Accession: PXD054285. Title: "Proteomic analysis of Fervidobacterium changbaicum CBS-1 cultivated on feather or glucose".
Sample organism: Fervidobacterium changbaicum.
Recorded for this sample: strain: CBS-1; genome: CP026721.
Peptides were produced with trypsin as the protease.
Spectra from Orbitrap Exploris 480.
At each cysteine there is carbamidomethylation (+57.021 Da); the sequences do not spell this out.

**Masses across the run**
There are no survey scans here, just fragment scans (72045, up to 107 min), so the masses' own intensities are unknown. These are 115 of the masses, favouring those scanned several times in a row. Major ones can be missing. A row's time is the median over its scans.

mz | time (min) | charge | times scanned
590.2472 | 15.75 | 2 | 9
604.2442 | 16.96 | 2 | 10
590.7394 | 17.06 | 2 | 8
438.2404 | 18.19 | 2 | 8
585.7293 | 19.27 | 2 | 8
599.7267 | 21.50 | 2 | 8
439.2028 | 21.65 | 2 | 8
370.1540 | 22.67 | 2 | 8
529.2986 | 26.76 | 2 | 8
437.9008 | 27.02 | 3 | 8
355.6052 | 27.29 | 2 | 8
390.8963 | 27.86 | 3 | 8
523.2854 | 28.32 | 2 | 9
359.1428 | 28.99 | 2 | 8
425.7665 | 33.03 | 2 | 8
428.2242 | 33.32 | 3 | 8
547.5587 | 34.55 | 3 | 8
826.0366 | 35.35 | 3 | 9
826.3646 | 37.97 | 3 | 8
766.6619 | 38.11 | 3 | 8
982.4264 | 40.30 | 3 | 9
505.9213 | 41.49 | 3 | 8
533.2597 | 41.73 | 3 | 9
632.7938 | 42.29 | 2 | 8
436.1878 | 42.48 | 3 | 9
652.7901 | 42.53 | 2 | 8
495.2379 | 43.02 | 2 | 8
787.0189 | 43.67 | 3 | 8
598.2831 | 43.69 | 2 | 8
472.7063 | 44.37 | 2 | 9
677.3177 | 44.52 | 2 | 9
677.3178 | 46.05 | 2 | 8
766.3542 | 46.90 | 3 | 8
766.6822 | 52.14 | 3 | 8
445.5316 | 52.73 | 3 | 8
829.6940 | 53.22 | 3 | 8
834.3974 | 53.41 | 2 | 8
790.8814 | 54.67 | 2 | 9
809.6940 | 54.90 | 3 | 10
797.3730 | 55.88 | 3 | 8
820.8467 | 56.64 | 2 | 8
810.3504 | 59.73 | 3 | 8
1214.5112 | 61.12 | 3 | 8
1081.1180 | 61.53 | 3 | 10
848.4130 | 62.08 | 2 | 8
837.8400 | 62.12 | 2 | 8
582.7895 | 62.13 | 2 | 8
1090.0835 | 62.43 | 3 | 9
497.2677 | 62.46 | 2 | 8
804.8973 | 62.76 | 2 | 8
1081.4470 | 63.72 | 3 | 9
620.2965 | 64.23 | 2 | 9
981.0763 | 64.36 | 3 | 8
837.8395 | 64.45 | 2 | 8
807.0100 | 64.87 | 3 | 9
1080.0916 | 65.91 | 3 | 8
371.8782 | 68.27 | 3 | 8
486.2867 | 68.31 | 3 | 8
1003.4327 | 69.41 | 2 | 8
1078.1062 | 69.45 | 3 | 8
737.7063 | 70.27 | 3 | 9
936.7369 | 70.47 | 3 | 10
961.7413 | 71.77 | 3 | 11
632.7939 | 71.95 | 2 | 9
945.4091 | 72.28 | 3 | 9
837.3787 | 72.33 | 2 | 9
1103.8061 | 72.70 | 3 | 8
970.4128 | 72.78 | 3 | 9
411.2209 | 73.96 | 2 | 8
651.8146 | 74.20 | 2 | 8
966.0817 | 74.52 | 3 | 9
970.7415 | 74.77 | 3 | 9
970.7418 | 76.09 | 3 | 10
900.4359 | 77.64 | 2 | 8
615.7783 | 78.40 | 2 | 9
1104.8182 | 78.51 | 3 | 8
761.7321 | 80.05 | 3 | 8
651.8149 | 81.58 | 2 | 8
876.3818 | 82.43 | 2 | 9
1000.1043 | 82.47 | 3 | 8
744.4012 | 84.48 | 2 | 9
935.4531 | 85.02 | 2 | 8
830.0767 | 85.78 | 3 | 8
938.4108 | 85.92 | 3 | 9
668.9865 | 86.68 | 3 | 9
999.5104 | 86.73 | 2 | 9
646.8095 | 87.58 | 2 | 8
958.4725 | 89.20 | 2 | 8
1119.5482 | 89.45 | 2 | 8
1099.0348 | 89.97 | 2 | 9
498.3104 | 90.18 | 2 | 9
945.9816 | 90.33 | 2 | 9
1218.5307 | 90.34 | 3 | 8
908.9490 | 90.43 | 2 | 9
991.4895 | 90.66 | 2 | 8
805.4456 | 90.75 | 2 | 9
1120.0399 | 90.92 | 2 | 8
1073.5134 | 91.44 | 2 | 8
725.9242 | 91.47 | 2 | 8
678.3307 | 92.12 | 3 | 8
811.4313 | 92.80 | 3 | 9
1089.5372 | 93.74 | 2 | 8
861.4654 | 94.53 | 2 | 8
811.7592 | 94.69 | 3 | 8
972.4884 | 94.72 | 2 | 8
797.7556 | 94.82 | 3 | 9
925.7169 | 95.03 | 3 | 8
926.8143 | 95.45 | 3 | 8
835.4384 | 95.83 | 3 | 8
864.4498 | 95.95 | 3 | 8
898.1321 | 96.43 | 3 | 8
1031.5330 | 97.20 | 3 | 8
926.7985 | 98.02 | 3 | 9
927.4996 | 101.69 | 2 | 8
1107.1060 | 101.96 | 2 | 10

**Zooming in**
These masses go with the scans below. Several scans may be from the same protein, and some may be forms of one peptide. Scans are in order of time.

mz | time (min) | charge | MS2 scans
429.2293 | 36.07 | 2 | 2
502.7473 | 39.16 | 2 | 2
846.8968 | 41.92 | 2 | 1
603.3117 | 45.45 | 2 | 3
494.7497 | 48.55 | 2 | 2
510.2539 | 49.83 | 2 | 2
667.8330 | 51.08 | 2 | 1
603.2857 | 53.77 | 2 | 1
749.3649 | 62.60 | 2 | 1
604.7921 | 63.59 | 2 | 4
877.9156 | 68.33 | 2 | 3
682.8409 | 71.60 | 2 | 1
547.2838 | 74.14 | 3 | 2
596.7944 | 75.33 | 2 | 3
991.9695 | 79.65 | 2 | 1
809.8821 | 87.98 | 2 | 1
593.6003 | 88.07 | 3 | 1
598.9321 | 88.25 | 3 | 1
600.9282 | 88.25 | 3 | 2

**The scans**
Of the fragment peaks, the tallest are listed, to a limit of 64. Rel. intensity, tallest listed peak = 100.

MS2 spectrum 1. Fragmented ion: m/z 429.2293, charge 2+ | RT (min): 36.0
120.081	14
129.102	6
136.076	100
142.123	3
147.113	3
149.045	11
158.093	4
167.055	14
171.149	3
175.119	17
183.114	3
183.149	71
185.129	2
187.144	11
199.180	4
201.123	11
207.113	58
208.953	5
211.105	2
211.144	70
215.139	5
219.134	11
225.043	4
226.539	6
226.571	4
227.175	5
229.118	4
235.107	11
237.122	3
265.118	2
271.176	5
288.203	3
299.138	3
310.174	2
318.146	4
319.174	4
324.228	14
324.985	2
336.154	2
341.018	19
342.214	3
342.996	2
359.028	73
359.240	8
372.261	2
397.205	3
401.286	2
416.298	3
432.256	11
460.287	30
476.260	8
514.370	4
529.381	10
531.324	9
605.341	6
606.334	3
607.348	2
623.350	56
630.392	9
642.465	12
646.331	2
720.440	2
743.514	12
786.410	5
Peptide call: AYYTALR
Estimated confidence: 0.99
Source protein: Peptidase S8 (CBS1_04240, A0ABX5QRB4)
Assigned peaks:
120.081	14	unknown
129.102	6	unknown
136.076	100	imm Y
142.123	3	unknown
147.113	3	unknown
149.045	11	unknown
158.093	4	y1-NH3
167.055	14	unknown
171.149	3	unknown
175.119	17	y1
183.114	3	unknown
183.149	71	unknown
185.129	2	unknown
187.144	11	unknown
199.180	4	unknown
201.123	11	unknown
207.113	58	a2
208.953	5	unknown
211.105	2	unknown
211.144	70	unknown
215.139	5	unknown
219.134	11	unknown
225.043	4	unknown
226.539	6	unknown
226.571	4	unknown
227.175	5	unknown
229.118	4	unknown
235.107	11	b2
237.122	3	unknown
265.118	2	unknown
271.176	5	y2-NH3
288.203	3	y2
299.138	3	unknown
310.174	2	unknown
318.146	4	internal YTA-H2O
319.174	4	unknown
324.228	14	unknown
324.985	2	unknown
336.154	2	internal YTA
341.018	19	unknown
342.214	3	y3-NH3
342.996	2	unknown
359.028	73	unknown
359.240	8	y3
372.261	2	unknown
397.205	3	unknown
401.286	2	unknown
416.298	3	unknown
432.256	11	unknown
460.287	30	y4
476.260	8	unknown
514.370	4	unknown
529.381	10	unknown
531.324	9	unknown
605.341	6	y5-H2O
606.334	3	unknown
607.348	2	unknown
623.350	56	y5
630.392	9	unknown
642.465	12	unknown
646.331	2	unknown
720.440	2	unknown
743.514	12	unknown
786.410	5	y6

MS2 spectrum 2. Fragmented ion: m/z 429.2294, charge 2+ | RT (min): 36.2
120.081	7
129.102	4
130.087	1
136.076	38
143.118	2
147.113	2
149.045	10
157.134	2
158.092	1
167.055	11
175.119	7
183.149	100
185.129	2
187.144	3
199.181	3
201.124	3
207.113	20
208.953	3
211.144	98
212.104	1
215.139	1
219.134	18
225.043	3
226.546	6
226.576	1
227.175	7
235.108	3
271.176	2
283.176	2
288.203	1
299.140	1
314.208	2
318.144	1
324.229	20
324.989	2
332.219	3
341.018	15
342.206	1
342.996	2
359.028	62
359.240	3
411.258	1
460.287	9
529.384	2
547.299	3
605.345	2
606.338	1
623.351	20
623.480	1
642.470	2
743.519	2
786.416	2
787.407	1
The same precursor as scan 1 and at about the same time. Shared peaks include scan 1's b2, y1, y2, y3, y4, y5 and y6.
Peptide call: AYYTALR
Estimated confidence: 0.95
Source protein: Peptidase S8 (CBS1_04240, A0ABX5QRB4)
Assigned peaks:
120.081	7	unknown
129.102	4	unknown
130.087	1	unknown
136.076	38	imm Y
143.118	2	unknown
147.113	2	unknown
149.045	10	unknown
157.134	2	unknown
158.092	1	y1-NH3
167.055	11	unknown
175.119	7	y1
183.149	100	unknown
185.129	2	unknown
187.144	3	unknown
199.181	3	unknown
201.124	3	unknown
207.113	20	a2
208.953	3	unknown
211.144	98	unknown
212.104	1	unknown
215.139	1	unknown
219.134	18	unknown
225.043	3	unknown
226.546	6	unknown
226.576	1	unknown
227.175	7	unknown
235.108	3	b2
271.176	2	y2-NH3
283.176	2	unknown
288.203	1	y2
299.140	1	unknown
314.208	2	unknown
318.144	1	unknown
324.229	20	unknown
324.989	2	unknown
332.219	3	unknown
341.018	15	unknown
342.206	1	unknown
342.996	2	unknown
359.028	62	unknown
359.240	3	y3
411.258	1	unknown
460.287	9	y4
529.384	2	unknown
547.299	3	unknown
605.345	2	y5-H2O
606.338	1	unknown
623.351	20	y5
623.480	1	unknown
642.470	2	unknown
743.519	2	unknown
786.416	2	y6
787.407	1	unknown

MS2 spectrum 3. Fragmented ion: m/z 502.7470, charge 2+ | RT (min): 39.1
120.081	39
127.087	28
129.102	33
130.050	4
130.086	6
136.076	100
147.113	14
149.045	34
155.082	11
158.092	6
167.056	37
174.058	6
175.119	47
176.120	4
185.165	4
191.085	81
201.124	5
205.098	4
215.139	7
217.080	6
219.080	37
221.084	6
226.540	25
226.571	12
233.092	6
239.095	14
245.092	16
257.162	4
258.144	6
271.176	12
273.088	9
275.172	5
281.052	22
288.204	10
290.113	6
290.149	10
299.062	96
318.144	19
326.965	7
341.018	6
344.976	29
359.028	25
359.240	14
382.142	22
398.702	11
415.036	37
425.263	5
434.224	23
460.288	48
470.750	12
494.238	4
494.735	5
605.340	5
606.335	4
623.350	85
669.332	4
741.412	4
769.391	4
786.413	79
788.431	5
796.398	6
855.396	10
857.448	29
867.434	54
Against scan 2, this peptide measures about 147.04 Da heavier. The peaks in common include scan 2's y1, y2, y3, y4, y5 and y6. Shifted by that mass: scan 2's b2 to 382.142 (b3 here).
Peptide call: M(+15.99)AYYTALR
Estimated confidence: 0.99
Source protein: Peptidase S8 (CBS1_04240, A0ABX5QRB4)
Assigned peaks:
120.081	39	unknown
127.087	28	unknown
129.102	33	unknown
130.050	4	unknown
130.086	6	unknown
136.076	100	imm Y
147.113	14	unknown
149.045	34	unknown
155.082	11	b2-CH4SO
158.092	6	y1-NH3
167.056	37	unknown
174.058	6	unknown
175.119	47	y1
176.120	4	unknown
185.165	4	unknown
191.085	81	a2
201.124	5	unknown
205.098	4	unknown
215.139	7	unknown
217.080	6	unknown
219.080	37	b2
221.084	6	unknown
226.540	25	unknown
226.571	12	unknown
233.092	6	unknown
239.095	14	unknown
245.092	16	unknown
257.162	4	unknown
258.144	6	unknown
271.176	12	y2-NH3
273.088	9	unknown
275.172	5	unknown
281.052	22	unknown
288.204	10	y2
290.113	6	unknown
290.149	10	unknown
299.062	96	unknown
318.144	19	b3-CH4SO
326.965	7	unknown
341.018	6	unknown
344.976	29	unknown
359.028	25	unknown
359.240	14	y3
382.142	22	b3
398.702	11	unknown
415.036	37	unknown
425.263	5	unknown
434.224	23	unknown
460.288	48	y4
470.750	12	prec-CH4SO++
494.238	4	prec-NH3++
494.735	5	prec-NH3++ 13C
605.340	5	y5-H2O
606.335	4	unknown
623.350	85	y5
669.332	4	unknown
741.412	4	unknown
769.391	4	y6-NH3
786.413	79	y6
788.431	5	unknown
796.398	6	unknown
855.396	10	unknown
857.448	29	y7
867.434	54	unknown

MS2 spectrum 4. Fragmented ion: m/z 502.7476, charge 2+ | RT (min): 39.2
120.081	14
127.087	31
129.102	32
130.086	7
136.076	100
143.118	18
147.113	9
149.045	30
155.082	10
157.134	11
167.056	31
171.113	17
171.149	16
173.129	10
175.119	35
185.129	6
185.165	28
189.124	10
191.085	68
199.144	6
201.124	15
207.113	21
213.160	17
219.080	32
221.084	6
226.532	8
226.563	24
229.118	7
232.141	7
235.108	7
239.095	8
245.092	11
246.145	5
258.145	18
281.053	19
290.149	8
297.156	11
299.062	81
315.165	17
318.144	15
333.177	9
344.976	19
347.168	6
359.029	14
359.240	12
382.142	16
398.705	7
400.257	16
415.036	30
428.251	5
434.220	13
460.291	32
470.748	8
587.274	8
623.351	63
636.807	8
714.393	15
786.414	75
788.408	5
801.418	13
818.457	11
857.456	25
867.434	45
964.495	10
Same precursor as scan 3 and at about the same time. Recurring here: that scan's b2, b3, y1, y3, y4, y5, y6 and y7.
Peptide call: M(+15.99)AYYTALR
Estimated confidence: 0.99
Source protein: Peptidase S8 (CBS1_04240, A0ABX5QRB4)
Assigned peaks:
120.081	14	unknown
127.087	31	unknown
129.102	32	unknown
130.086	7	unknown
136.076	100	imm Y
143.118	18	unknown
147.113	9	unknown
149.045	30	unknown
155.082	10	b2-CH4SO
157.134	11	unknown
167.056	31	unknown
171.113	17	unknown
171.149	16	unknown
173.129	10	unknown
175.119	35	y1
185.129	6	unknown
185.165	28	unknown
189.124	10	unknown
191.085	68	a2
199.144	6	unknown
201.124	15	unknown
207.113	21	unknown
213.160	17	unknown
219.080	32	b2
221.084	6	unknown
226.532	8	unknown
226.563	24	unknown
229.118	7	unknown
232.141	7	unknown
235.108	7	unknown
239.095	8	unknown
245.092	11	unknown
246.145	5	unknown
258.145	18	unknown
281.053	19	unknown
290.149	8	unknown
297.156	11	unknown
299.062	81	unknown
315.165	17	unknown
318.144	15	b3-CH4SO
333.177	9	unknown
344.976	19	unknown
347.168	6	unknown
359.029	14	unknown
359.240	12	y3
382.142	16	b3
398.705	7	unknown
400.257	16	unknown
415.036	30	unknown
428.251	5	unknown
434.220	13	unknown
460.291	32	y4
470.748	8	prec-CH4SO++
587.274	8	unknown
623.351	63	y5
636.807	8	unknown
714.393	15	unknown
786.414	75	y6
788.408	5	unknown
801.418	13	unknown
818.457	11	unknown
857.456	25	y7
867.434	45	unknown
964.495	10	unknown

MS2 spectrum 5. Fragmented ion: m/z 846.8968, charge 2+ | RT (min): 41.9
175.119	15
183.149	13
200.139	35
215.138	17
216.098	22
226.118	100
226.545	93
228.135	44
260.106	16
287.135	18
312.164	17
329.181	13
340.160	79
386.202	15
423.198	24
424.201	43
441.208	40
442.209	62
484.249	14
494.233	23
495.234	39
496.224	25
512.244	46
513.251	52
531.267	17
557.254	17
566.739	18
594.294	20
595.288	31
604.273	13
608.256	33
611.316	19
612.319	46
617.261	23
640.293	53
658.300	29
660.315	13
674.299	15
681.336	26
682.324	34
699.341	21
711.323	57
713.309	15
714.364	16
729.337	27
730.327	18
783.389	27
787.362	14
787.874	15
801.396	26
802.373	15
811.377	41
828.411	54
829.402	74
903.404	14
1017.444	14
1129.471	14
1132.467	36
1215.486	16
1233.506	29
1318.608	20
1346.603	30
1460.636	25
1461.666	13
Peptide call: MQEERQTNDTINLT
Estimated confidence: 0.99
Source protein: Peptidase S8 (CBS1_04240, A0ABX5QRB4)
Assigned peaks:
175.119	15	unknown
183.149	13	unknown
200.139	35	unknown
215.138	17	y2-H2O
216.098	22	unknown
226.118	100	unknown
226.545	93	unknown
228.135	44	unknown
260.106	16	b2
287.135	18	unknown
312.164	17	unknown
329.181	13	y3-H2O
340.160	79	unknown
386.202	15	unknown
423.198	24	unknown
424.201	43	unknown
441.208	40	unknown
442.209	62	unknown
484.249	14	unknown
494.233	23	unknown
495.234	39	unknown
496.224	25	unknown
512.244	46	unknown
513.251	52	unknown
531.267	17	unknown
557.254	17	unknown
566.739	18	b9++
594.294	20	unknown
595.288	31	unknown
604.273	13	unknown
608.256	33	b10-H2O++
611.316	19	unknown
612.319	46	unknown
617.261	23	b10++
640.293	53	unknown
658.300	29	unknown
660.315	13	unknown
674.299	15	b5
681.336	26	unknown
682.324	34	unknown
699.341	21	unknown
711.323	57	unknown
713.309	15	unknown
714.364	16	unknown
729.337	27	unknown
730.327	18	unknown
783.389	27	unknown
787.362	14	b13++
787.874	15	unknown
801.396	26	unknown
802.373	15	unknown
811.377	41	unknown
828.411	54	unknown
829.402	74	unknown
903.404	14	b7
1017.444	14	b8
1129.471	14	unknown
1132.467	36	b9
1215.486	16	unknown
1233.506	29	b10
1318.608	20	a11
1346.603	30	b11
1460.636	25	b12
1461.666	13	unknown

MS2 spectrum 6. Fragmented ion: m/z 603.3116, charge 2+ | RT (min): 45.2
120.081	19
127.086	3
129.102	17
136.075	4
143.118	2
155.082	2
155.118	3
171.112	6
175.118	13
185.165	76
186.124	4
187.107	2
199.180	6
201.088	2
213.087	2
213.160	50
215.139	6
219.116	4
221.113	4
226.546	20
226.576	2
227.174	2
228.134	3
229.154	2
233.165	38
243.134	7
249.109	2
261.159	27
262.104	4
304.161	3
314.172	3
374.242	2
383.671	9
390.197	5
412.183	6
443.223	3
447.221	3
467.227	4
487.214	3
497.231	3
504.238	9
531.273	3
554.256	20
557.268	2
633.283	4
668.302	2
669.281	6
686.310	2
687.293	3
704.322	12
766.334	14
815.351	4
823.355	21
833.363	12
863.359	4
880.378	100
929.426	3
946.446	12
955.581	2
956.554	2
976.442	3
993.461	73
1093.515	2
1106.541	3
Peptide call: VIIGGPDSYER
Estimated confidence: 0.99
Source protein: Peptidase S8 (CBS1_04240, A0ABX5QRB4)
Assigned peaks:
120.081	19	unknown
127.086	3	internal GP-CO
129.102	17	unknown
136.075	4	imm Y
143.118	2	internal IG-CO
155.082	2	internal GP
155.118	3	unknown
171.112	6	internal IG
175.118	13	y1
185.165	76	a2
186.124	4	unknown
187.107	2	unknown
199.180	6	internal II-CO
201.088	2	unknown
213.087	2	internal PD
213.160	50	b2
215.139	6	unknown
219.116	4	unknown
221.113	4	unknown
226.546	20	unknown
226.576	2	unknown
227.174	2	internal II
228.134	3	internal IGG
229.154	2	unknown
233.165	38	unknown
243.134	7	unknown
249.109	2	unknown
261.159	27	unknown
262.104	4	unknown
304.161	3	y2
314.172	3	unknown
374.242	2	unknown
383.671	9	y6++
390.197	5	unknown
412.183	6	y7++
443.223	3	unknown
447.221	3	unknown
467.227	4	y3
487.214	3	unknown
497.231	3	y9++
504.238	9	unknown
531.273	3	unknown
554.256	20	y4
557.268	2	unknown
633.283	4	unknown
668.302	2	unknown
669.281	6	y5
686.310	2	unknown
687.293	3	unknown
704.322	12	unknown
766.334	14	y6
815.351	4	unknown
823.355	21	y7
833.363	12	unknown
863.359	4	unknown
880.378	100	y8
929.426	3	unknown
946.446	12	unknown
955.581	2	unknown
956.554	2	unknown
976.442	3	y9-NH3
993.461	73	y9
1093.515	2	unknown
1106.541	3	y10

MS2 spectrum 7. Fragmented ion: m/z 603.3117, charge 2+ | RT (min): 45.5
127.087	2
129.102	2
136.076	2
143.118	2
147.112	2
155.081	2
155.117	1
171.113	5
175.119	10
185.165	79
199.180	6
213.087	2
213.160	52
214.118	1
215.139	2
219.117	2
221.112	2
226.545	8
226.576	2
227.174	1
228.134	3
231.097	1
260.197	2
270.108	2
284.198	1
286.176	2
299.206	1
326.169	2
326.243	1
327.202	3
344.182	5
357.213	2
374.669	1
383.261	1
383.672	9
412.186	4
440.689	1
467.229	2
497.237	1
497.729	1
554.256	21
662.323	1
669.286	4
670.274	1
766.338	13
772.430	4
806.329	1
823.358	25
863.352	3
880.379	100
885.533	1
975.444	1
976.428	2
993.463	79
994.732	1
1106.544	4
Same precursor as scan 6 and at about the same time. Shared peaks include that scan's y6, y6++, y7, y7++, y8, y9, y9++ and y10.
Peptide call: VIIGGPDSYER
Estimated confidence: 0.99
Source protein: Peptidase S8 (CBS1_04240, A0ABX5QRB4)
Assigned peaks:
127.087	2	internal GP-CO
129.102	2	unknown
136.076	2	imm Y
143.118	2	internal IG-CO
147.112	2	unknown
155.081	2	internal GP
155.117	1	unknown
171.113	5	internal IG
175.119	10	y1
185.165	79	a2
199.180	6	internal II-CO
213.087	2	internal PD
213.160	52	b2
214.118	1	unknown
215.139	2	unknown
219.117	2	unknown
221.112	2	unknown
226.545	8	unknown
226.576	2	unknown
227.174	1	internal II
228.134	3	internal IGG
231.097	1	unknown
260.197	2	unknown
270.108	2	internal GPD
284.198	1	internal IIG
286.176	2	unknown
299.206	1	unknown
326.169	2	unknown
326.243	1	b3
327.202	3	unknown
344.182	5	unknown
357.213	2	unknown
374.669	1	y6-H2O++
383.261	1	b4
383.672	9	y6++
412.186	4	y7++
440.689	1	y8++
467.229	2	y3
497.237	1	y9++
497.729	1	unknown
554.256	21	y4
662.323	1	unknown
669.286	4	y5
670.274	1	unknown
766.338	13	y6
772.430	4	unknown
806.329	1	y7-NH3
823.358	25	y7
863.352	3	y8-NH3
880.379	100	y8
885.533	1	unknown
975.444	1	y9-H2O
976.428	2	y9-NH3
993.463	79	y9
994.732	1	unknown
1106.544	4	y10

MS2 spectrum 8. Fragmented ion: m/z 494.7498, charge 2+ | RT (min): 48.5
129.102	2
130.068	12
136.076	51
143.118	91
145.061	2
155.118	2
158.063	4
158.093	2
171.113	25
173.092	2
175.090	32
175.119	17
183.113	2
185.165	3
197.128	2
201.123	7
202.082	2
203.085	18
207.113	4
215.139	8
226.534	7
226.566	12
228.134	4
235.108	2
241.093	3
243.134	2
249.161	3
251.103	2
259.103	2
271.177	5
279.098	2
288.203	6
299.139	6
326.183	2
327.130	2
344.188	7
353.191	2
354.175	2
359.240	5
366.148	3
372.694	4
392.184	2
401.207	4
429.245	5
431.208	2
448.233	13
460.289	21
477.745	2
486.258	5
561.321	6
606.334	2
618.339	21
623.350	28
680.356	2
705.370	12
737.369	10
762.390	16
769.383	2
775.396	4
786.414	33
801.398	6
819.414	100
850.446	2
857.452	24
Compared with scan 3, this peptide measures about 15.99 Da lighter. Shared peaks include scan 3's y1, y2, y3, y4, y5, y6 and y7. Moved by the same mass: that scan's b2 to 203.085, b3 to 366.148.
Peptide call: MAYYTALR
Estimated confidence: 0.99
Source protein: Peptidase S8 (CBS1_04240, A0ABX5QRB4)
Assigned peaks:
129.102	2	unknown
130.068	12	unknown
136.076	51	imm Y
143.118	91	unknown
145.061	2	unknown
155.118	2	unknown
158.063	4	unknown
158.093	2	y1-NH3
171.113	25	unknown
173.092	2	unknown
175.090	32	a2
175.119	17	y1
183.113	2	unknown
185.165	3	unknown
197.128	2	unknown
201.123	7	unknown
202.082	2	unknown
203.085	18	b2
207.113	4	unknown
215.139	8	unknown
226.534	7	unknown
226.566	12	unknown
228.134	4	unknown
235.108	2	unknown
241.093	3	unknown
243.134	2	unknown
249.161	3	unknown
251.103	2	unknown
259.103	2	unknown
271.177	5	y2-NH3
279.098	2	unknown
288.203	6	y2
299.139	6	unknown
326.183	2	unknown
327.130	2	unknown
344.188	7	unknown
353.191	2	unknown
354.175	2	unknown
359.240	5	y3
366.148	3	b3
372.694	4	unknown
392.184	2	unknown
401.207	4	unknown
429.245	5	unknown
431.208	2	unknown
448.233	13	unknown
460.289	21	y4
477.745	2	unknown
486.258	5	unknown
561.321	6	unknown
606.334	2	unknown
618.339	21	unknown
623.350	28	y5
680.356	2	unknown
705.370	12	unknown
737.369	10	unknown
762.390	16	unknown
769.383	2	y6-NH3
775.396	4	unknown
786.414	33	y6
801.398	6	unknown
819.414	100	unknown
850.446	2	unknown
857.452	24	y7

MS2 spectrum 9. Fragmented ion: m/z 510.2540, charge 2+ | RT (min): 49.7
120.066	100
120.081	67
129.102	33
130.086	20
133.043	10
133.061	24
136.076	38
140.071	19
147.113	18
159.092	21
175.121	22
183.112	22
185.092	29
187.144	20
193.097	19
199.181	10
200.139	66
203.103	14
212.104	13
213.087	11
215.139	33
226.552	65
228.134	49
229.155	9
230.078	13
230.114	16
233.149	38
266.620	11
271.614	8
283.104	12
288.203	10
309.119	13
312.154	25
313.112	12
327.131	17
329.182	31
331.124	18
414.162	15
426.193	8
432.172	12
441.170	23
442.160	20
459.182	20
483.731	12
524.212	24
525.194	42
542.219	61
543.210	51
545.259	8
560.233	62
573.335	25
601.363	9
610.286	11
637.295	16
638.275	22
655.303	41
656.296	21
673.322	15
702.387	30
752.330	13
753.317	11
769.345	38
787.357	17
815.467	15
Against scan 5, the neutral mass is about 673.29 Da lighter. Moved by the same mass: scan 5's b7 to 230.114 (b2 here), b9 to 459.182 (b4 here), b10 to 560.233 (b5 here), b11 to 673.322 (b6 here), b12 to 787.357 (b7 here).
Peptide call: QTNDTINLT
Estimated confidence: 0.99
Source protein: Peptidase S8 (CBS1_04240, A0ABX5QRB4)
Assigned peaks:
120.066	100	y1
120.081	67	unknown
129.102	33	unknown
130.086	20	unknown
133.043	10	unknown
133.061	24	unknown
136.076	38	unknown
140.071	19	unknown
147.113	18	unknown
159.092	21	unknown
175.121	22	unknown
183.112	22	unknown
185.092	29	unknown
187.144	20	unknown
193.097	19	unknown
199.181	10	unknown
200.139	66	unknown
203.103	14	unknown
212.104	13	b2-H2O
213.087	11	b2-NH3
215.139	33	y2-H2O
226.552	65	unknown
228.134	49	unknown
229.155	9	unknown
230.078	13	unknown
230.114	16	b2
233.149	38	y2
266.620	11	unknown
271.614	8	unknown
283.104	12	unknown
288.203	10	unknown
309.119	13	unknown
312.154	25	unknown
313.112	12	internal TND-H2O
327.131	17	b3-NH3
329.182	31	y3-H2O
331.124	18	internal TND
414.162	15	unknown
426.193	8	unknown
432.172	12	internal TNDT
441.170	23	b4-H2O
442.160	20	b4-NH3
459.182	20	b4
483.731	12	unknown
524.212	24	unknown
525.194	42	unknown
542.219	61	b5-H2O
543.210	51	b5-NH3
545.259	8	unknown
560.233	62	b5
573.335	25	unknown
601.363	9	unknown
610.286	11	unknown
637.295	16	unknown
638.275	22	unknown
655.303	41	b6-H2O
656.296	21	b6-NH3
673.322	15	b6
702.387	30	unknown
752.330	13	unknown
753.317	11	unknown
769.345	38	b7-H2O
787.357	17	b7
815.467	15	unknown

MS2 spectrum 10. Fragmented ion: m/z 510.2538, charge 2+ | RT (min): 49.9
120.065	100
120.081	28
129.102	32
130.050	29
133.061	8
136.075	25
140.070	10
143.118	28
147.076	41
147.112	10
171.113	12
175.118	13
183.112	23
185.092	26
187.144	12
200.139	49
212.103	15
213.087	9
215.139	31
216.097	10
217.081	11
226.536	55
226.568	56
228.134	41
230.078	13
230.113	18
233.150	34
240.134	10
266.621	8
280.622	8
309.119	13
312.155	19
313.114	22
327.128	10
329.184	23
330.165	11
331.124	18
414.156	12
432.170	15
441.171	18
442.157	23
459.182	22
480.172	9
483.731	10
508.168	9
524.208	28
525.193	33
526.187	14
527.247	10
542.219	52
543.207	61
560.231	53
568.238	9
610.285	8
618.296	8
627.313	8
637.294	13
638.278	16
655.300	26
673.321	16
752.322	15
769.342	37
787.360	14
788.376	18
Same precursor as scan 9 and at about the same time. The peaks in common include scan 9's b2, b4, b5, b6, b7, y1 and y2.
Peptide call: QTNDTINLT
Estimated confidence: 0.99
Source protein: Peptidase S8 (CBS1_04240, A0ABX5QRB4)
Assigned peaks:
120.065	100	y1
120.081	28	unknown
129.102	32	unknown
130.050	29	unknown
133.061	8	unknown
136.075	25	unknown
140.070	10	unknown
143.118	28	unknown
147.076	41	unknown
147.112	10	unknown
171.113	12	unknown
175.118	13	unknown
183.112	23	unknown
185.092	26	unknown
187.144	12	unknown
200.139	49	unknown
212.103	15	b2-H2O
213.087	9	b2-NH3
215.139	31	y2-H2O
216.097	10	unknown
217.081	11	unknown
226.536	55	unknown
226.568	56	unknown
228.134	41	unknown
230.078	13	unknown
230.113	18	b2
233.150	34	y2
240.134	10	unknown
266.621	8	unknown
280.622	8	unknown
309.119	13	unknown
312.155	19	unknown
313.114	22	internal TND-H2O
327.128	10	b3-NH3
329.184	23	y3-H2O
330.165	11	y3-NH3
331.124	18	internal TND
414.156	12	unknown
432.170	15	internal TNDT
441.171	18	b4-H2O
442.157	23	b4-NH3
459.182	22	b4
480.172	9	unknown
483.731	10	unknown
508.168	9	unknown
524.208	28	unknown
525.193	33	unknown
526.187	14	unknown
527.247	10	unknown
542.219	52	b5-H2O
543.207	61	b5-NH3
560.231	53	b5
568.238	9	unknown
610.285	8	unknown
618.296	8	unknown
627.313	8	unknown
637.294	13	unknown
638.278	16	unknown
655.300	26	b6-H2O
673.321	16	b6
752.322	15	unknown
769.342	37	b7-H2O
787.360	14	b7
788.376	18	unknown

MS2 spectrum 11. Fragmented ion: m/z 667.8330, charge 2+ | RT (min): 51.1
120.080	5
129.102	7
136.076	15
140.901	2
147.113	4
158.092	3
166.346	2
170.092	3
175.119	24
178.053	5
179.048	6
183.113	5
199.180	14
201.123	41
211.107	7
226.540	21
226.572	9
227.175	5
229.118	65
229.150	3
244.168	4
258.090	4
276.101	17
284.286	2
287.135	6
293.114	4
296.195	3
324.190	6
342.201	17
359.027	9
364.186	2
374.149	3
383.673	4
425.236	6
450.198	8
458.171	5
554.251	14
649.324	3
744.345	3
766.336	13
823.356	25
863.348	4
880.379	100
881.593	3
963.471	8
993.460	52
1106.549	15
Against scan 7, the neutral mass is about 129.04 Da heavier. The peaks in common include that scan's y1, y4, y6, y6++, y7, y8, y9 and y10. Moved by the same mass: that scan's b2 to 342.201 (b3 here).
Peptide call: EVIIGGPDSYER
Estimated confidence: 0.99
Source protein: Peptidase S8 (CBS1_04240, A0ABX5QRB4)
Assigned peaks:
120.080	5	unknown
129.102	7	unknown
136.076	15	imm Y
140.901	2	unknown
147.113	4	unknown
158.092	3	y1-NH3
166.346	2	unknown
170.092	3	unknown
175.119	24	y1
178.053	5	unknown
179.048	6	unknown
183.113	5	unknown
199.180	14	internal II-CO
201.123	41	a2
211.107	7	b2-H2O
226.540	21	unknown
226.572	9	unknown
227.175	5	internal II
229.118	65	b2
229.150	3	unknown
244.168	4	unknown
258.090	4	unknown
276.101	17	unknown
284.286	2	unknown
287.135	6	y2-NH3
293.114	4	internal YE
296.195	3	unknown
324.190	6	b3-H2O
342.201	17	b3
359.027	9	unknown
364.186	2	unknown
374.149	3	unknown
383.673	4	y6++
425.236	6	unknown
450.198	8	y3-NH3
458.171	5	unknown
554.251	14	y4
649.324	3	unknown
744.345	3	unknown
766.336	13	y6
823.356	25	y7
863.348	4	y8-NH3
880.379	100	y8
881.593	3	unknown
963.471	8	unknown
993.460	52	y9
1106.549	15	y10

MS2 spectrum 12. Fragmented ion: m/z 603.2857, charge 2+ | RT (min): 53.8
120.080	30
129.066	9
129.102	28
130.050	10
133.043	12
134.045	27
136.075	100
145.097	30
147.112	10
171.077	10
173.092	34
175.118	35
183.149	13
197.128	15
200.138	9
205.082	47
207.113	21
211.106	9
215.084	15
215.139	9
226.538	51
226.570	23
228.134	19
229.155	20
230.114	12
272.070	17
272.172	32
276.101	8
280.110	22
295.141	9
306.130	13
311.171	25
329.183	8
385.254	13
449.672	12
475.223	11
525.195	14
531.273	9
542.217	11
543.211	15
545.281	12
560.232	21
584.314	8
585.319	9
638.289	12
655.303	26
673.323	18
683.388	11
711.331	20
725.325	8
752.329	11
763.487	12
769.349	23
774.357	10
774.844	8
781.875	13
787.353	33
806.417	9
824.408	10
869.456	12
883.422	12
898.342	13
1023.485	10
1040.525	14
Relative to scan 9, this peptide measures about 186.06 Da heavier. Shared peaks include scan 9's b2, b5, b6 and b7. Shifted by that mass: scan 9's y1 to 306.130 (y3 here).
Peptide call: QTNDTINLTAD
Estimated confidence: 0.99
Source protein: Peptidase S8 (CBS1_04240, A0ABX5QRB4)
Assigned peaks:
120.080	30	unknown
129.066	9	unknown
129.102	28	unknown
130.050	10	unknown
133.043	12	unknown
134.045	27	y1
136.075	100	unknown
145.097	30	unknown
147.112	10	unknown
171.077	10	unknown
173.092	34	unknown
175.118	35	unknown
183.149	13	unknown
197.128	15	unknown
200.138	9	unknown
205.082	47	y2
207.113	21	unknown
211.106	9	unknown
215.084	15	unknown
215.139	9	unknown
226.538	51	unknown
226.570	23	unknown
228.134	19	unknown
229.155	20	unknown
230.114	12	b2
272.070	17	unknown
272.172	32	unknown
276.101	8	unknown
280.110	22	unknown
295.141	9	unknown
306.130	13	y3
311.171	25	internal TIN-H2O
329.183	8	internal TIN
385.254	13	unknown
449.672	12	unknown
475.223	11	unknown
525.195	14	unknown
531.273	9	unknown
542.217	11	b5-H2O
543.211	15	b5-NH3
545.281	12	unknown
560.232	21	b5
584.314	8	unknown
585.319	9	unknown
638.289	12	unknown
655.303	26	b6-H2O
673.323	18	b6
683.388	11	unknown
711.331	20	unknown
725.325	8	unknown
752.329	11	unknown
763.487	12	unknown
769.349	23	b7-H2O
774.357	10	unknown
774.844	8	unknown
781.875	13	unknown
787.353	33	b7
806.417	9	unknown
824.408	10	unknown
869.456	12	unknown
883.422	12	b8-NH3
898.342	13	unknown
1023.485	10	unknown
1040.525	14	unknown

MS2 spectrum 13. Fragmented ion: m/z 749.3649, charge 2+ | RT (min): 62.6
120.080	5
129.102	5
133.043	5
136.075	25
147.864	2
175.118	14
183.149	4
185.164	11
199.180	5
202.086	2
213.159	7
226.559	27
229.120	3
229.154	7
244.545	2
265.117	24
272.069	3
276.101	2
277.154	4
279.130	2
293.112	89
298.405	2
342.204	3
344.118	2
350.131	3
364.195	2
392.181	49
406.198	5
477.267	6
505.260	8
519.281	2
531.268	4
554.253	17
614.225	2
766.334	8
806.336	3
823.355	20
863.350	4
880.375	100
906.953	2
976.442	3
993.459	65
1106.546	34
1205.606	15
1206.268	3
Compared with scan 11, the neutral mass is about 163.06 Da heavier. Recurring here: scan 11's y1, y4, y6, y7, y8, y9 and y10. Shifted by that mass: scan 11's b2 to 392.181 (b3 here), b3 to 505.260 (b4 here).
Peptide call: YEVIIGGPDSYER
Estimated confidence: 0.99
Source protein: Peptidase S8 (CBS1_04240, A0ABX5QRB4)
Assigned peaks:
120.080	5	unknown
129.102	5	unknown
133.043	5	unknown
136.075	25	imm Y
147.864	2	unknown
175.118	14	y1
183.149	4	unknown
185.164	11	internal VI-CO
199.180	5	unknown
202.086	2	unknown
213.159	7	internal VI
226.559	27	unknown
229.120	3	internal EV
229.154	7	unknown
244.545	2	unknown
265.117	24	a2
272.069	3	unknown
276.101	2	unknown
277.154	4	unknown
279.130	2	unknown
293.112	89	b2
298.405	2	unknown
342.204	3	unknown
344.118	2	unknown
350.131	3	unknown
364.195	2	unknown
392.181	49	b3
406.198	5	unknown
477.267	6	a4
505.260	8	b4
519.281	2	unknown
531.268	4	unknown
554.253	17	y4
614.225	2	unknown
766.334	8	y6
806.336	3	y7-NH3
823.355	20	y7
863.350	4	y8-NH3
880.375	100	y8
906.953	2	unknown
976.442	3	y9-NH3
993.459	65	y9
1106.546	34	y10
1205.606	15	y11
1206.268	3	unknown

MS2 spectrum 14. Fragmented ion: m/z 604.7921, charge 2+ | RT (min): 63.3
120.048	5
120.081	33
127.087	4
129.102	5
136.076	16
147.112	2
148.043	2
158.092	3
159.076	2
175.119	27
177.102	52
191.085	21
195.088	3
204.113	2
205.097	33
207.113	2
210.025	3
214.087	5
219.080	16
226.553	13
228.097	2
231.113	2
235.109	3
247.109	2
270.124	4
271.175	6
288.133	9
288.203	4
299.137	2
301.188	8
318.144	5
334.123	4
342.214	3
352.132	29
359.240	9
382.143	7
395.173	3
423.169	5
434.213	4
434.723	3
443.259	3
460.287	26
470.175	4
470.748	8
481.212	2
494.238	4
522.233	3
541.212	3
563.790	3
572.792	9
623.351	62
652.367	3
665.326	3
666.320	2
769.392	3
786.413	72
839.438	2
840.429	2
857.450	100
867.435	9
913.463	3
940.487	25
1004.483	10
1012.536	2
Relative to scan 4, this peptide measures about 204.09 Da heavier. Recurring here: scan 4's y1, y3, y4, y5, y6 and y7. Shifted by that mass: that scan's b2 to 423.169 (b4 here).
Peptide call: GFM(+15.99)AYYTALR
Estimated confidence: 0.99
Source protein: Peptidase S8 (CBS1_04240, A0ABX5QRB4)
Assigned peaks:
120.048	5	unknown
120.081	33	imm F
127.087	4	unknown
129.102	5	unknown
136.076	16	imm Y
147.112	2	unknown
148.043	2	unknown
158.092	3	y1-NH3
159.076	2	unknown
175.119	27	y1
177.102	52	a2
191.085	21	internal M(+15.99)A-CO
195.088	3	unknown
204.113	2	unknown
205.097	33	b2
207.113	2	internal AY-CO
210.025	3	unknown
214.087	5	unknown
219.080	16	internal M(+15.99)A
226.553	13	unknown
228.097	2	unknown
231.113	2	unknown
235.109	3	internal AY
247.109	2	unknown
270.124	4	unknown
271.175	6	y2-NH3
288.133	9	b3-CH4SO
288.203	4	y2
299.137	2	unknown
301.188	8	unknown
318.144	5	unknown
334.123	4	b3-H2O
342.214	3	y3-NH3
352.132	29	b3
359.240	9	y3
382.143	7	internal M(+15.99)AY
395.173	3	a4
423.169	5	b4
434.213	4	unknown
434.723	3	unknown
443.259	3	y4-NH3
460.287	26	y4
470.175	4	unknown
470.748	8	unknown
481.212	2	unknown
494.238	4	y8-NH3++
522.233	3	b5-CH4SO
541.212	3	unknown
563.790	3	unknown
572.792	9	prec-CH4SO++
623.351	62	y5
652.367	3	unknown
665.326	3	unknown
666.320	2	unknown
769.392	3	y6-NH3
786.413	72	y6
839.438	2	y7-H2O
840.429	2	y7-NH3
857.450	100	y7
867.435	9	unknown
913.463	3	unknown
940.487	25	y8-CH4SO
1004.483	10	y8
1012.536	2	unknown

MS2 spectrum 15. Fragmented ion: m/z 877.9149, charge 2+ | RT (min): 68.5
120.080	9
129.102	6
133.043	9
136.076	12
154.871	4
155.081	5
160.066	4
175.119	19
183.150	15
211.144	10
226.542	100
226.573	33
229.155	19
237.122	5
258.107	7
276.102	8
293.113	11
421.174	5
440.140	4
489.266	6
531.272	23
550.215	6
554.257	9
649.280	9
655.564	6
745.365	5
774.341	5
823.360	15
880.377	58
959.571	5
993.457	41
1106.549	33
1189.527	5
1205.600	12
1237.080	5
Against scan 13, this peptide measures about 257.10 Da heavier. The peaks in common include that scan's y1, y4, y7, y8, y9, y10 and y11. Moved by the same mass: that scan's b2 to 550.215 (b5 here), b3 to 649.280 (b6 here).
Peptide call: AGEYEVIIGGPDSYER
Estimated confidence: 0.99
Source protein: Peptidase S8 (CBS1_04240, A0ABX5QRB4)
Assigned peaks:
120.080	9	unknown
129.102	6	unknown
133.043	9	unknown
136.076	12	imm Y
154.871	4	unknown
155.081	5	internal GP
160.066	4	unknown
175.119	19	y1
183.150	15	unknown
211.144	10	unknown
226.542	100	unknown
226.573	33	unknown
229.155	19	unknown
237.122	5	unknown
258.107	7	b3
276.102	8	unknown
293.113	11	internal EY
421.174	5	b4
440.140	4	unknown
489.266	6	unknown
531.272	23	unknown
550.215	6	b5
554.257	9	y4
649.280	9	b6
655.564	6	unknown
745.365	5	unknown
774.341	5	unknown
823.360	15	y7
880.377	58	y8
959.571	5	unknown
993.457	41	y9
1106.549	33	y10
1189.527	5	unknown
1205.600	12	y11
1237.080	5	unknown

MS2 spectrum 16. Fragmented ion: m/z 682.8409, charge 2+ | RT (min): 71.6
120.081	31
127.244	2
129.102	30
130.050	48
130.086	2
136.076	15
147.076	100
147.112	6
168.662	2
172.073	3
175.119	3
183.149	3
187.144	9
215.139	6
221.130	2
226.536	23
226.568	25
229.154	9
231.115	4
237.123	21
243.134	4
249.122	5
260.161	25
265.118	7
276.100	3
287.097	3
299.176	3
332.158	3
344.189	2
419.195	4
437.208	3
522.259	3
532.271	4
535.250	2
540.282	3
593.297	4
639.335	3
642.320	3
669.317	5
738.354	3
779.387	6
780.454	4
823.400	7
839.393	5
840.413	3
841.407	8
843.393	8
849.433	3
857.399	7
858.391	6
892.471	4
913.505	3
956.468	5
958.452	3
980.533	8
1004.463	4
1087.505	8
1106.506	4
Peptide call: TYKFESTFTLQ
Estimated confidence: 0.99
Source protein: Peptidase S8 (CBS1_04240, A0ABX5QRB4)
Assigned peaks:
120.081	31	imm F
127.244	2	unknown
129.102	30	unknown
130.050	48	y1-NH3
130.086	2	unknown
136.076	15	imm Y
147.076	100	y1
147.112	6	unknown
168.662	2	unknown
172.073	3	unknown
175.119	3	unknown
183.149	3	unknown
187.144	9	internal TL-CO
215.139	6	internal TL
221.130	2	internal TF-CO
226.536	23	unknown
226.568	25	unknown
229.154	9	unknown
231.115	4	unknown
237.123	21	a2
243.134	4	y2-NH3
249.122	5	internal TF
260.161	25	y2
265.118	7	b2
276.100	3	unknown
287.097	3	unknown
299.176	3	unknown
332.158	3	unknown
344.189	2	unknown
419.195	4	unknown
437.208	3	unknown
522.259	3	unknown
532.271	4	unknown
535.250	2	unknown
540.282	3	b4
593.297	4	unknown
639.335	3	unknown
642.320	3	unknown
669.317	5	b5
738.354	3	b6-H2O
779.387	6	unknown
780.454	4	unknown
823.400	7	unknown
839.393	5	b7-H2O
840.413	3	unknown
841.407	8	unknown
843.393	8	unknown
849.433	3	unknown
857.399	7	b7
858.391	6	unknown
892.471	4	unknown
913.505	3	unknown
956.468	5	unknown
958.452	3	unknown
980.533	8	unknown
1004.463	4	b8
1087.505	8	b9-H2O
1106.506	4	unknown

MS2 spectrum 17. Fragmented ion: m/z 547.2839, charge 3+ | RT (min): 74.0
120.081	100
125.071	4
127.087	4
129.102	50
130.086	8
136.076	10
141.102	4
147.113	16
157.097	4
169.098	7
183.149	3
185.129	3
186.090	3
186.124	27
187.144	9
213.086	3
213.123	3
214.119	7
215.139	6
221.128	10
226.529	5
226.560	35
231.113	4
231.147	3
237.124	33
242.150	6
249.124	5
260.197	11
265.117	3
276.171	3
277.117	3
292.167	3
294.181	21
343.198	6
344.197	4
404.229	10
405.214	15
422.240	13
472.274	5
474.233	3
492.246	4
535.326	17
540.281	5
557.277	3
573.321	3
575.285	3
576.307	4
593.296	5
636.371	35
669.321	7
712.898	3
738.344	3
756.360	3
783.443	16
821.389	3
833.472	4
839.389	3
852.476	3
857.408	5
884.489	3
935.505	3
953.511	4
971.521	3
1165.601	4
Against scan 16, this peptide measures about 275.16 Da heavier. The peaks in common include that scan's b2, b4, b5 and b7. Moved by the same mass: that scan's y1 to 422.240 (y3 here), y2 to 535.326 (y4 here).
Peptide call: TYKFESTFTLQFK
Estimated confidence: 0.99
Source protein: Peptidase S8 (CBS1_04240, A0ABX5QRB4)
Assigned peaks:
120.081	100	imm F
125.071	4	unknown
127.087	4	unknown
129.102	50	y1-H2O
130.086	8	y1-NH3
136.076	10	imm Y
141.102	4	unknown
147.113	16	y1
157.097	4	unknown
169.098	7	unknown
183.149	3	unknown
185.129	3	unknown
186.090	3	unknown
186.124	27	unknown
187.144	9	internal TL-CO
213.086	3	unknown
213.123	3	unknown
214.119	7	unknown
215.139	6	internal TL
221.128	10	internal TF-CO
226.529	5	unknown
226.560	35	unknown
231.113	4	internal TF-H2O
231.147	3	unknown
237.124	33	a2
242.150	6	internal LQ
249.124	5	internal TF
260.197	11	unknown
265.117	3	b2
276.171	3	y2-H2O
277.117	3	internal FE
292.167	3	internal YK
294.181	21	y2
343.198	6	internal TLQ
344.197	4	unknown
404.229	10	y3-H2O
405.214	15	y3-NH3
422.240	13	y3
472.274	5	unknown
474.233	3	unknown
492.246	4	internal KFES
535.326	17	y4
540.281	5	b4
557.277	3	unknown
573.321	3	unknown
575.285	3	unknown
576.307	4	unknown
593.296	5	unknown
636.371	35	y5
669.321	7	b5
712.898	3	unknown
738.344	3	b6-H2O
756.360	3	b6
783.443	16	y6
821.389	3	unknown
833.472	4	unknown
839.389	3	b7-H2O
852.476	3	unknown
857.408	5	b7
884.489	3	y7
935.505	3	unknown
953.511	4	y8-H2O
971.521	3	y8
1165.601	4	unknown

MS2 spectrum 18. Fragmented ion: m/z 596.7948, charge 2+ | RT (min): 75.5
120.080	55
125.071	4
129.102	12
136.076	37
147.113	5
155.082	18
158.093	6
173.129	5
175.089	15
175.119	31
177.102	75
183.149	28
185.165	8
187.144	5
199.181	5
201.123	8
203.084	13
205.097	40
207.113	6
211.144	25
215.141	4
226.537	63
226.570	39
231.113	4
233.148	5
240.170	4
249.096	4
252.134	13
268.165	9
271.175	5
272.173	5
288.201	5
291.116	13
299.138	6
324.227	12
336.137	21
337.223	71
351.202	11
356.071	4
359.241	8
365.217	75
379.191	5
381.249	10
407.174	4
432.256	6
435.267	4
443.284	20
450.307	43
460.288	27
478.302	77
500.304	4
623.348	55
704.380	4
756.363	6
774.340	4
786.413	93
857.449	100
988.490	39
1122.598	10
Against scan 14, this peptide measures about 15.99 Da lighter. Recurring here: scan 14's b2, y1, y2, y3, y4, y5, y6 and y7. Moved by the same mass: scan 14's b3 to 336.137, b4 to 407.174, y8 to 988.490.
Peptide call: GFMAYYTALR
Estimated confidence: 0.99
Source protein: Peptidase S8 (CBS1_04240, A0ABX5QRB4)
Assigned peaks:
120.080	55	imm F
125.071	4	unknown
129.102	12	unknown
136.076	37	imm Y
147.113	5	unknown
155.082	18	unknown
158.093	6	y1-NH3
173.129	5	unknown
175.089	15	internal MA-CO
175.119	31	y1
177.102	75	a2
183.149	28	unknown
185.165	8	unknown
187.144	5	unknown
199.181	5	unknown
201.123	8	unknown
203.084	13	internal MA
205.097	40	b2
207.113	6	unknown
211.144	25	unknown
215.141	4	unknown
226.537	63	unknown
226.570	39	unknown
231.113	4	unknown
233.148	5	unknown
240.170	4	unknown
249.096	4	unknown
252.134	13	unknown
268.165	9	unknown
271.175	5	y2-NH3
272.173	5	unknown
288.201	5	y2
291.116	13	unknown
299.138	6	unknown
324.227	12	unknown
336.137	21	b3
337.223	71	unknown
351.202	11	unknown
356.071	4	unknown
359.241	8	y3
365.217	75	unknown
379.191	5	unknown
381.249	10	unknown
407.174	4	b4
432.256	6	unknown
435.267	4	unknown
443.284	20	unknown
450.307	43	unknown
460.288	27	y4
478.302	77	unknown
500.304	4	unknown
623.348	55	y5
704.380	4	unknown
756.363	6	unknown
774.340	4	unknown
786.413	93	y6
857.449	100	y7
988.490	39	y8
1122.598	10	unknown

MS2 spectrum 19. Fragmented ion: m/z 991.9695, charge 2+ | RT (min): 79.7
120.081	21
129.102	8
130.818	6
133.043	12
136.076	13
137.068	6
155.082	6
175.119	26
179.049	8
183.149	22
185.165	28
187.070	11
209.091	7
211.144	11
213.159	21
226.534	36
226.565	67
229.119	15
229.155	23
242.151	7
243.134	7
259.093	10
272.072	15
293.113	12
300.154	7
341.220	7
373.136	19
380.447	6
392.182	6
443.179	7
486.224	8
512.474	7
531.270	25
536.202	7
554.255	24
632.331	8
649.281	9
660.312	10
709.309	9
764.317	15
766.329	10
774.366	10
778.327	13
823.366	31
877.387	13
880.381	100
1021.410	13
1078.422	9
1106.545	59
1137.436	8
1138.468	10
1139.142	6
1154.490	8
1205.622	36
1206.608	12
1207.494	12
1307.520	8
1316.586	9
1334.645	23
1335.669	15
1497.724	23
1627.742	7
Against scan 15, the neutral mass is about 228.11 Da heavier. The peaks in common include scan 15's y1, y4, y7, y8, y10 and y11. Shifted by that mass: scan 15's b3 to 486.224 (b5 here), b4 to 649.281 (b6 here), b5 to 778.327 (b7 here), b6 to 877.387 (b8 here).
Peptide call: IDAGEYEVIIGGPDSYER
Estimated confidence: 0.99
Source protein: Peptidase S8 (CBS1_04240, A0ABX5QRB4)
Assigned peaks:
120.081	21	unknown
129.102	8	unknown
130.818	6	unknown
133.043	12	unknown
136.076	13	imm Y
137.068	6	unknown
155.082	6	internal GP
175.119	26	y1
179.049	8	unknown
183.149	22	unknown
185.165	28	internal VI-CO
187.070	11	internal DA
209.091	7	unknown
211.144	11	unknown
213.159	21	internal VI
226.534	36	unknown
226.565	67	unknown
229.119	15	b2
229.155	23	unknown
242.151	7	unknown
243.134	7	unknown
259.093	10	unknown
272.072	15	unknown
293.113	12	internal EY
300.154	7	b3
341.220	7	internal IIGG
373.136	19	internal DAGE
380.447	6	unknown
392.182	6	internal YEV
443.179	7	unknown
486.224	8	b5
512.474	7	unknown
531.270	25	unknown
536.202	7	unknown
554.255	24	y4
632.331	8	unknown
649.281	9	b6
660.312	10	unknown
709.309	9	unknown
764.317	15	unknown
766.329	10	y6
774.366	10	unknown
778.327	13	b7
823.366	31	y7
877.387	13	b8
880.381	100	y8
1021.410	13	unknown
1078.422	9	unknown
1106.545	59	y10
1137.436	8	unknown
1138.468	10	unknown
1139.142	6	unknown
1154.490	8	unknown
1205.622	36	y11
1206.608	12	unknown
1207.494	12	unknown
1307.520	8	unknown
1316.586	9	unknown
1334.645	23	y12
1335.669	15	unknown
1497.724	23	y13
1627.742	7	unknown

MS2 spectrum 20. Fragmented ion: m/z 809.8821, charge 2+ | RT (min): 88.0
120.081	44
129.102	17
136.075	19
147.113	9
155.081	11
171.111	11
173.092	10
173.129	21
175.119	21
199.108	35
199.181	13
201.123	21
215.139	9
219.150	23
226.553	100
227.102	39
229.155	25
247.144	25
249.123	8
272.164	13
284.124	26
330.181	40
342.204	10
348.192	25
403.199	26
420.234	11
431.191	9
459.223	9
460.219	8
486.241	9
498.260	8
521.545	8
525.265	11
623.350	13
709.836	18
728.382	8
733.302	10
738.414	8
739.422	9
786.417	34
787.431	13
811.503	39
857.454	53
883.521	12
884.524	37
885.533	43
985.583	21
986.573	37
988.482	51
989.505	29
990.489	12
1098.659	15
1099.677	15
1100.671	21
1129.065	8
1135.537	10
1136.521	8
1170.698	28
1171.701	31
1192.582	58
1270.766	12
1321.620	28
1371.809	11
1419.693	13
Compared with scan 18, the neutral mass is about 426.17 Da heavier. Shared peaks include that scan's y1, y5, y6, y7 and y8.
Peptide call: EAPEGFMAYYTALR
Estimated confidence: 0.99
Source protein: Peptidase S8 (CBS1_04240, A0ABX5QRB4)
Assigned peaks:
120.081	44	imm F
129.102	17	unknown
136.075	19	imm Y
147.113	9	unknown
155.081	11	unknown
171.111	11	unknown
173.092	10	a2
173.129	21	unknown
175.119	21	y1
199.108	35	unknown
199.181	13	unknown
201.123	21	unknown
215.139	9	unknown
219.150	23	unknown
226.553	100	unknown
227.102	39	unknown
229.155	25	unknown
247.144	25	unknown
249.123	8	unknown
272.164	13	unknown
284.124	26	internal PEG
330.181	40	unknown
342.204	10	unknown
348.192	25	unknown
403.199	26	unknown
420.234	11	unknown
431.191	9	internal PEGF
459.223	9	unknown
460.219	8	unknown
486.241	9	y8-NH3++
498.260	8	unknown
521.545	8	unknown
525.265	11	unknown
623.350	13	y5
709.836	18	y12++
728.382	8	unknown
733.302	10	unknown
738.414	8	unknown
739.422	9	unknown
786.417	34	y6
787.431	13	unknown
811.503	39	unknown
857.454	53	y7
883.521	12	unknown
884.524	37	unknown
885.533	43	unknown
985.583	21	unknown
986.573	37	unknown
988.482	51	y8
989.505	29	unknown
990.489	12	unknown
1098.659	15	unknown
1099.677	15	unknown
1100.671	21	unknown
1129.065	8	unknown
1135.537	10	unknown
1136.521	8	unknown
1170.698	28	unknown
1171.701	31	unknown
1192.582	58	y10
1270.766	12	unknown
1321.620	28	y11
1371.809	11	unknown
1419.693	13	unknown

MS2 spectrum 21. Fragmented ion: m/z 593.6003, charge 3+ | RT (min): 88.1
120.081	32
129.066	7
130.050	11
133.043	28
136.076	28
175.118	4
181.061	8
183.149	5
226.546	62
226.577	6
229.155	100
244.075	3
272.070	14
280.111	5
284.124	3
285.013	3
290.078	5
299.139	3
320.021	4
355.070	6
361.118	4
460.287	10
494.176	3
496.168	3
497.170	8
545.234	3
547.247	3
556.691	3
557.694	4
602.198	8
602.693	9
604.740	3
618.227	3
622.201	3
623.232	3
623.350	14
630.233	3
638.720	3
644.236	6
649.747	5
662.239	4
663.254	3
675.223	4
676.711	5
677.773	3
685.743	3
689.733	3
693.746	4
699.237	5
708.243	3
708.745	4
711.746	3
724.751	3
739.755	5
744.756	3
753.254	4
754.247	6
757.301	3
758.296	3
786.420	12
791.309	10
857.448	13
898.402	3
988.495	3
Relative to scan 20, this peptide measures about 160.03 Da heavier. Shared peaks include that scan's y1, y5, y6, y7 and y8.
Peptide call: CEAPEGFMAYYTALR
Estimated confidence: 0.99
Source protein: Peptidase S8 (CBS1_04240, A0ABX5QRB4)
Assigned peaks:
120.081	32	imm F
129.066	7	unknown
130.050	11	unknown
133.043	28	a1
136.076	28	imm Y
175.118	4	y1
181.061	8	unknown
183.149	5	unknown
226.546	62	unknown
226.577	6	unknown
229.155	100	unknown
244.075	3	unknown
272.070	14	b2-H2O
280.111	5	unknown
284.124	3	internal PEG
285.013	3	unknown
290.078	5	b2
299.139	3	unknown
320.021	4	unknown
355.070	6	unknown
361.118	4	b3
460.287	10	y4
494.176	3	unknown
496.168	3	unknown
497.170	8	unknown
545.234	3	unknown
547.247	3	unknown
556.691	3	unknown
557.694	4	unknown
602.198	8	unknown
602.693	9	unknown
604.740	3	unknown
618.227	3	unknown
622.201	3	unknown
623.232	3	unknown
623.350	14	y5
630.233	3	unknown
638.720	3	unknown
644.236	6	b6
649.747	5	unknown
662.239	4	unknown
663.254	3	unknown
675.223	4	unknown
676.711	5	unknown
677.773	3	unknown
685.743	3	unknown
689.733	3	unknown
693.746	4	unknown
699.237	5	unknown
708.243	3	unknown
708.745	4	unknown
711.746	3	unknown
724.751	3	unknown
739.755	5	unknown
744.756	3	unknown
753.254	4	unknown
754.247	6	unknown
757.301	3	unknown
758.296	3	unknown
786.420	12	y6
791.309	10	b7
857.448	13	y7
898.402	3	unknown
988.495	3	y8

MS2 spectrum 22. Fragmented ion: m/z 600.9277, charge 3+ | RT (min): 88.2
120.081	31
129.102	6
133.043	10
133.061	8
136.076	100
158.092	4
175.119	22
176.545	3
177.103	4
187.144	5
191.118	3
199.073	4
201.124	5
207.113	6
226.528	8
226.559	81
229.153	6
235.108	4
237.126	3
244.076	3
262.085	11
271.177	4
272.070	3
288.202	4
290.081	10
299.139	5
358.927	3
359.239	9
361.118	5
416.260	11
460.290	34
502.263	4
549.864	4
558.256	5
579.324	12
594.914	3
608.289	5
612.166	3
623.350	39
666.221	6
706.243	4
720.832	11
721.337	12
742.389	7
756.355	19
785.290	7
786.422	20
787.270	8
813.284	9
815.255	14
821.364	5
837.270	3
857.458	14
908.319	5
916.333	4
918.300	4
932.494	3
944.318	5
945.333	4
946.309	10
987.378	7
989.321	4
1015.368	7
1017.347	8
Compared with scan 21, this peptide measures about 21.98 Da heavier. The peaks in common include that scan's b2, b3, y1, y4, y5, y6 and y7. Shifted by that mass: that scan's b6 to 666.221, b7 to 813.284.
Peptide call: CEAPEGFMAYYTALR with a sodium ion in place of a proton (+21.982 Da) (unlocalised)
Estimated confidence: 0.90
Source protein: Peptidase S8 (CBS1_04240, A0ABX5QRB4)
Assigned peaks:
120.081	31	imm F
129.102	6	unknown
133.043	10	a1
133.061	8	unknown
136.076	100	imm Y
158.092	4	y1-NH3
175.119	22	y1
176.545	3	unknown
177.103	4	unknown
187.144	5	unknown
191.118	3	unknown
199.073	4	unknown
201.124	5	unknown
207.113	6	internal AY-CO
226.528	8	unknown
226.559	81	unknown
229.153	6	unknown
235.108	4	internal AY
237.126	3	unknown
244.076	3	unknown
262.085	11	a2
271.177	4	y2-NH3
272.070	3	b2-H2O
288.202	4	y2
290.081	10	b2
299.139	5	unknown
358.927	3	unknown
359.239	9	y3
361.118	5	b3
416.260	11	unknown
460.290	34	y4
502.263	4	unknown
549.864	4	unknown
558.256	5	unknown
579.324	12	unknown
594.914	3	prec-H2O+++
608.289	5	unknown
612.166	3	unknown
623.350	39	y5
666.221	6	b6
706.243	4	unknown
720.832	11	y12++
721.337	12	y12++ 13C
742.389	7	unknown
756.355	19	y13++
785.290	7	a7
786.422	20	y6
787.270	8	unknown
813.284	9	b7
815.255	14	unknown
821.364	5	unknown
837.270	3	unknown
857.458	14	y7
908.319	5	unknown
916.333	4	a8
918.300	4	unknown
932.494	3	unknown
944.318	5	b8
945.333	4	unknown
946.309	10	unknown
987.378	7	unknown
989.321	4	unknown
1015.368	7	b9
1017.347	8	unknown

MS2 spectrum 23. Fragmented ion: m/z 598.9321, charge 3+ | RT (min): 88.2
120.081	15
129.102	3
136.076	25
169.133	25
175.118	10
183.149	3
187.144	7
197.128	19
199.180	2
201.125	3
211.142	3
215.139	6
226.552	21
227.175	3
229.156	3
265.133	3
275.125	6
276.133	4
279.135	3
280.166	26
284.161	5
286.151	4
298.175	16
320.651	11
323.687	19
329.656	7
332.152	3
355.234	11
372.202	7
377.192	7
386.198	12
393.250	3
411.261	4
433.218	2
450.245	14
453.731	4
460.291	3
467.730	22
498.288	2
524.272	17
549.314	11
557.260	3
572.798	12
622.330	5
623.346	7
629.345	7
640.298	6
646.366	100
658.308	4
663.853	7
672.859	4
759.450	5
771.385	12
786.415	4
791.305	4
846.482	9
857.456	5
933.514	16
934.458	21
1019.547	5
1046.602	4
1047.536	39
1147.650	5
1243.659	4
Relative to scan 21, the neutral mass is about 16.00 Da heavier. Recurring here: that scan's b7, y1, y4, y5, y6 and y7.
Peptide call: CEAPEGFM(+15.99)AYYTALR
Estimated confidence: 0.90
Source protein: Peptidase S8 (CBS1_04240, A0ABX5QRB4)
Assigned peaks:
120.081	15	imm F
129.102	3	unknown
136.076	25	imm Y
169.133	25	unknown
175.118	10	y1
183.149	3	unknown
187.144	7	unknown
197.128	19	unknown
199.180	2	unknown
201.125	3	unknown
211.142	3	unknown
215.139	6	unknown
226.552	21	unknown
227.175	3	unknown
229.156	3	unknown
265.133	3	unknown
275.125	6	unknown
276.133	4	unknown
279.135	3	unknown
280.166	26	unknown
284.161	5	unknown
286.151	4	unknown
298.175	16	unknown
320.651	11	unknown
323.687	19	unknown
329.656	7	unknown
332.152	3	unknown
355.234	11	unknown
372.202	7	unknown
377.192	7	unknown
386.198	12	unknown
393.250	3	unknown
411.261	4	unknown
433.218	2	unknown
450.245	14	unknown
453.731	4	unknown
460.291	3	y4
467.730	22	unknown
498.288	2	unknown
524.272	17	unknown
549.314	11	unknown
557.260	3	unknown
572.798	12	unknown
622.330	5	unknown
623.346	7	y5
629.345	7	unknown
640.298	6	unknown
646.366	100	unknown
658.308	4	unknown
663.853	7	unknown
672.859	4	unknown
759.450	5	unknown
771.385	12	unknown
786.415	4	y6
791.305	4	b7
846.482	9	unknown
857.456	5	y7
933.514	16	unknown
934.458	21	unknown
1019.547	5	unknown
1046.602	4	unknown
1047.536	39	unknown
1147.650	5	unknown
1243.659	4	unknown

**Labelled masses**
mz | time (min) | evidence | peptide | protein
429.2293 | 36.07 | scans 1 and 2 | AYYTALR | Peptidase S8 (A0ABX5QRB4)
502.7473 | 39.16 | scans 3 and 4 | M(+15.99)AYYTALR | Peptidase S8 (A0ABX5QRB4)
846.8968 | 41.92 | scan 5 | MQEERQTNDTINLT | Peptidase S8 (A0ABX5QRB4)
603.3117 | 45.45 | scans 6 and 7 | VIIGGPDSYER | Peptidase S8 (A0ABX5QRB4)
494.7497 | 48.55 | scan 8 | MAYYTALR | Peptidase S8 (A0ABX5QRB4)
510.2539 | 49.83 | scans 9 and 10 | QTNDTINLT | Peptidase S8 (A0ABX5QRB4)
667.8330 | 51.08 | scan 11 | EVIIGGPDSYER | Peptidase S8 (A0ABX5QRB4)
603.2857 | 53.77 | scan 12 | QTNDTINLTAD | Peptidase S8 (A0ABX5QRB4)
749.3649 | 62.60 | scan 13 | YEVIIGGPDSYER | Peptidase S8 (A0ABX5QRB4)
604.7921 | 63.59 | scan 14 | GFM(+15.99)AYYTALR | Peptidase S8 (A0ABX5QRB4)
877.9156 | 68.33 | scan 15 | AGEYEVIIGGPDSYER | Peptidase S8 (A0ABX5QRB4)
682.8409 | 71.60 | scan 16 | TYKFESTFTLQ | Peptidase S8 (A0ABX5QRB4)
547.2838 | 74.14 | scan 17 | TYKFESTFTLQFK | Peptidase S8 (A0ABX5QRB4)
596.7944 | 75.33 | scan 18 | GFMAYYTALR | Peptidase S8 (A0ABX5QRB4)
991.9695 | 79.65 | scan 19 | IDAGEYEVIIGGPDSYER | Peptidase S8 (A0ABX5QRB4)
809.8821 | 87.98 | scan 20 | EAPEGFMAYYTALR | Peptidase S8 (A0ABX5QRB4)
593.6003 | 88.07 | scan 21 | CEAPEGFMAYYTALR | Peptidase S8 (A0ABX5QRB4)
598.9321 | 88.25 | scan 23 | CEAPEGFM(+15.99)AYYTALR | Peptidase S8 (A0ABX5QRB4)
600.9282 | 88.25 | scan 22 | CEAPEGFMAYYTALR plus a sodium ion in place of a proton (+21.982 Da), site not determined | Peptidase S8 (A0ABX5QRB4)

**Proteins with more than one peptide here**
- Scans 1, 2, 3, 4, 5, 6, 7, 8, 9, 10, 11, 12, 13, 14, 15, 16, 17, 18, 19, 20, 21, 22 and 23: 15 peptides of Peptidase S8 (CBS1_04240, A0ABX5QRB4). These scans cover residues 517-565 and 569-581 of its 686 residues.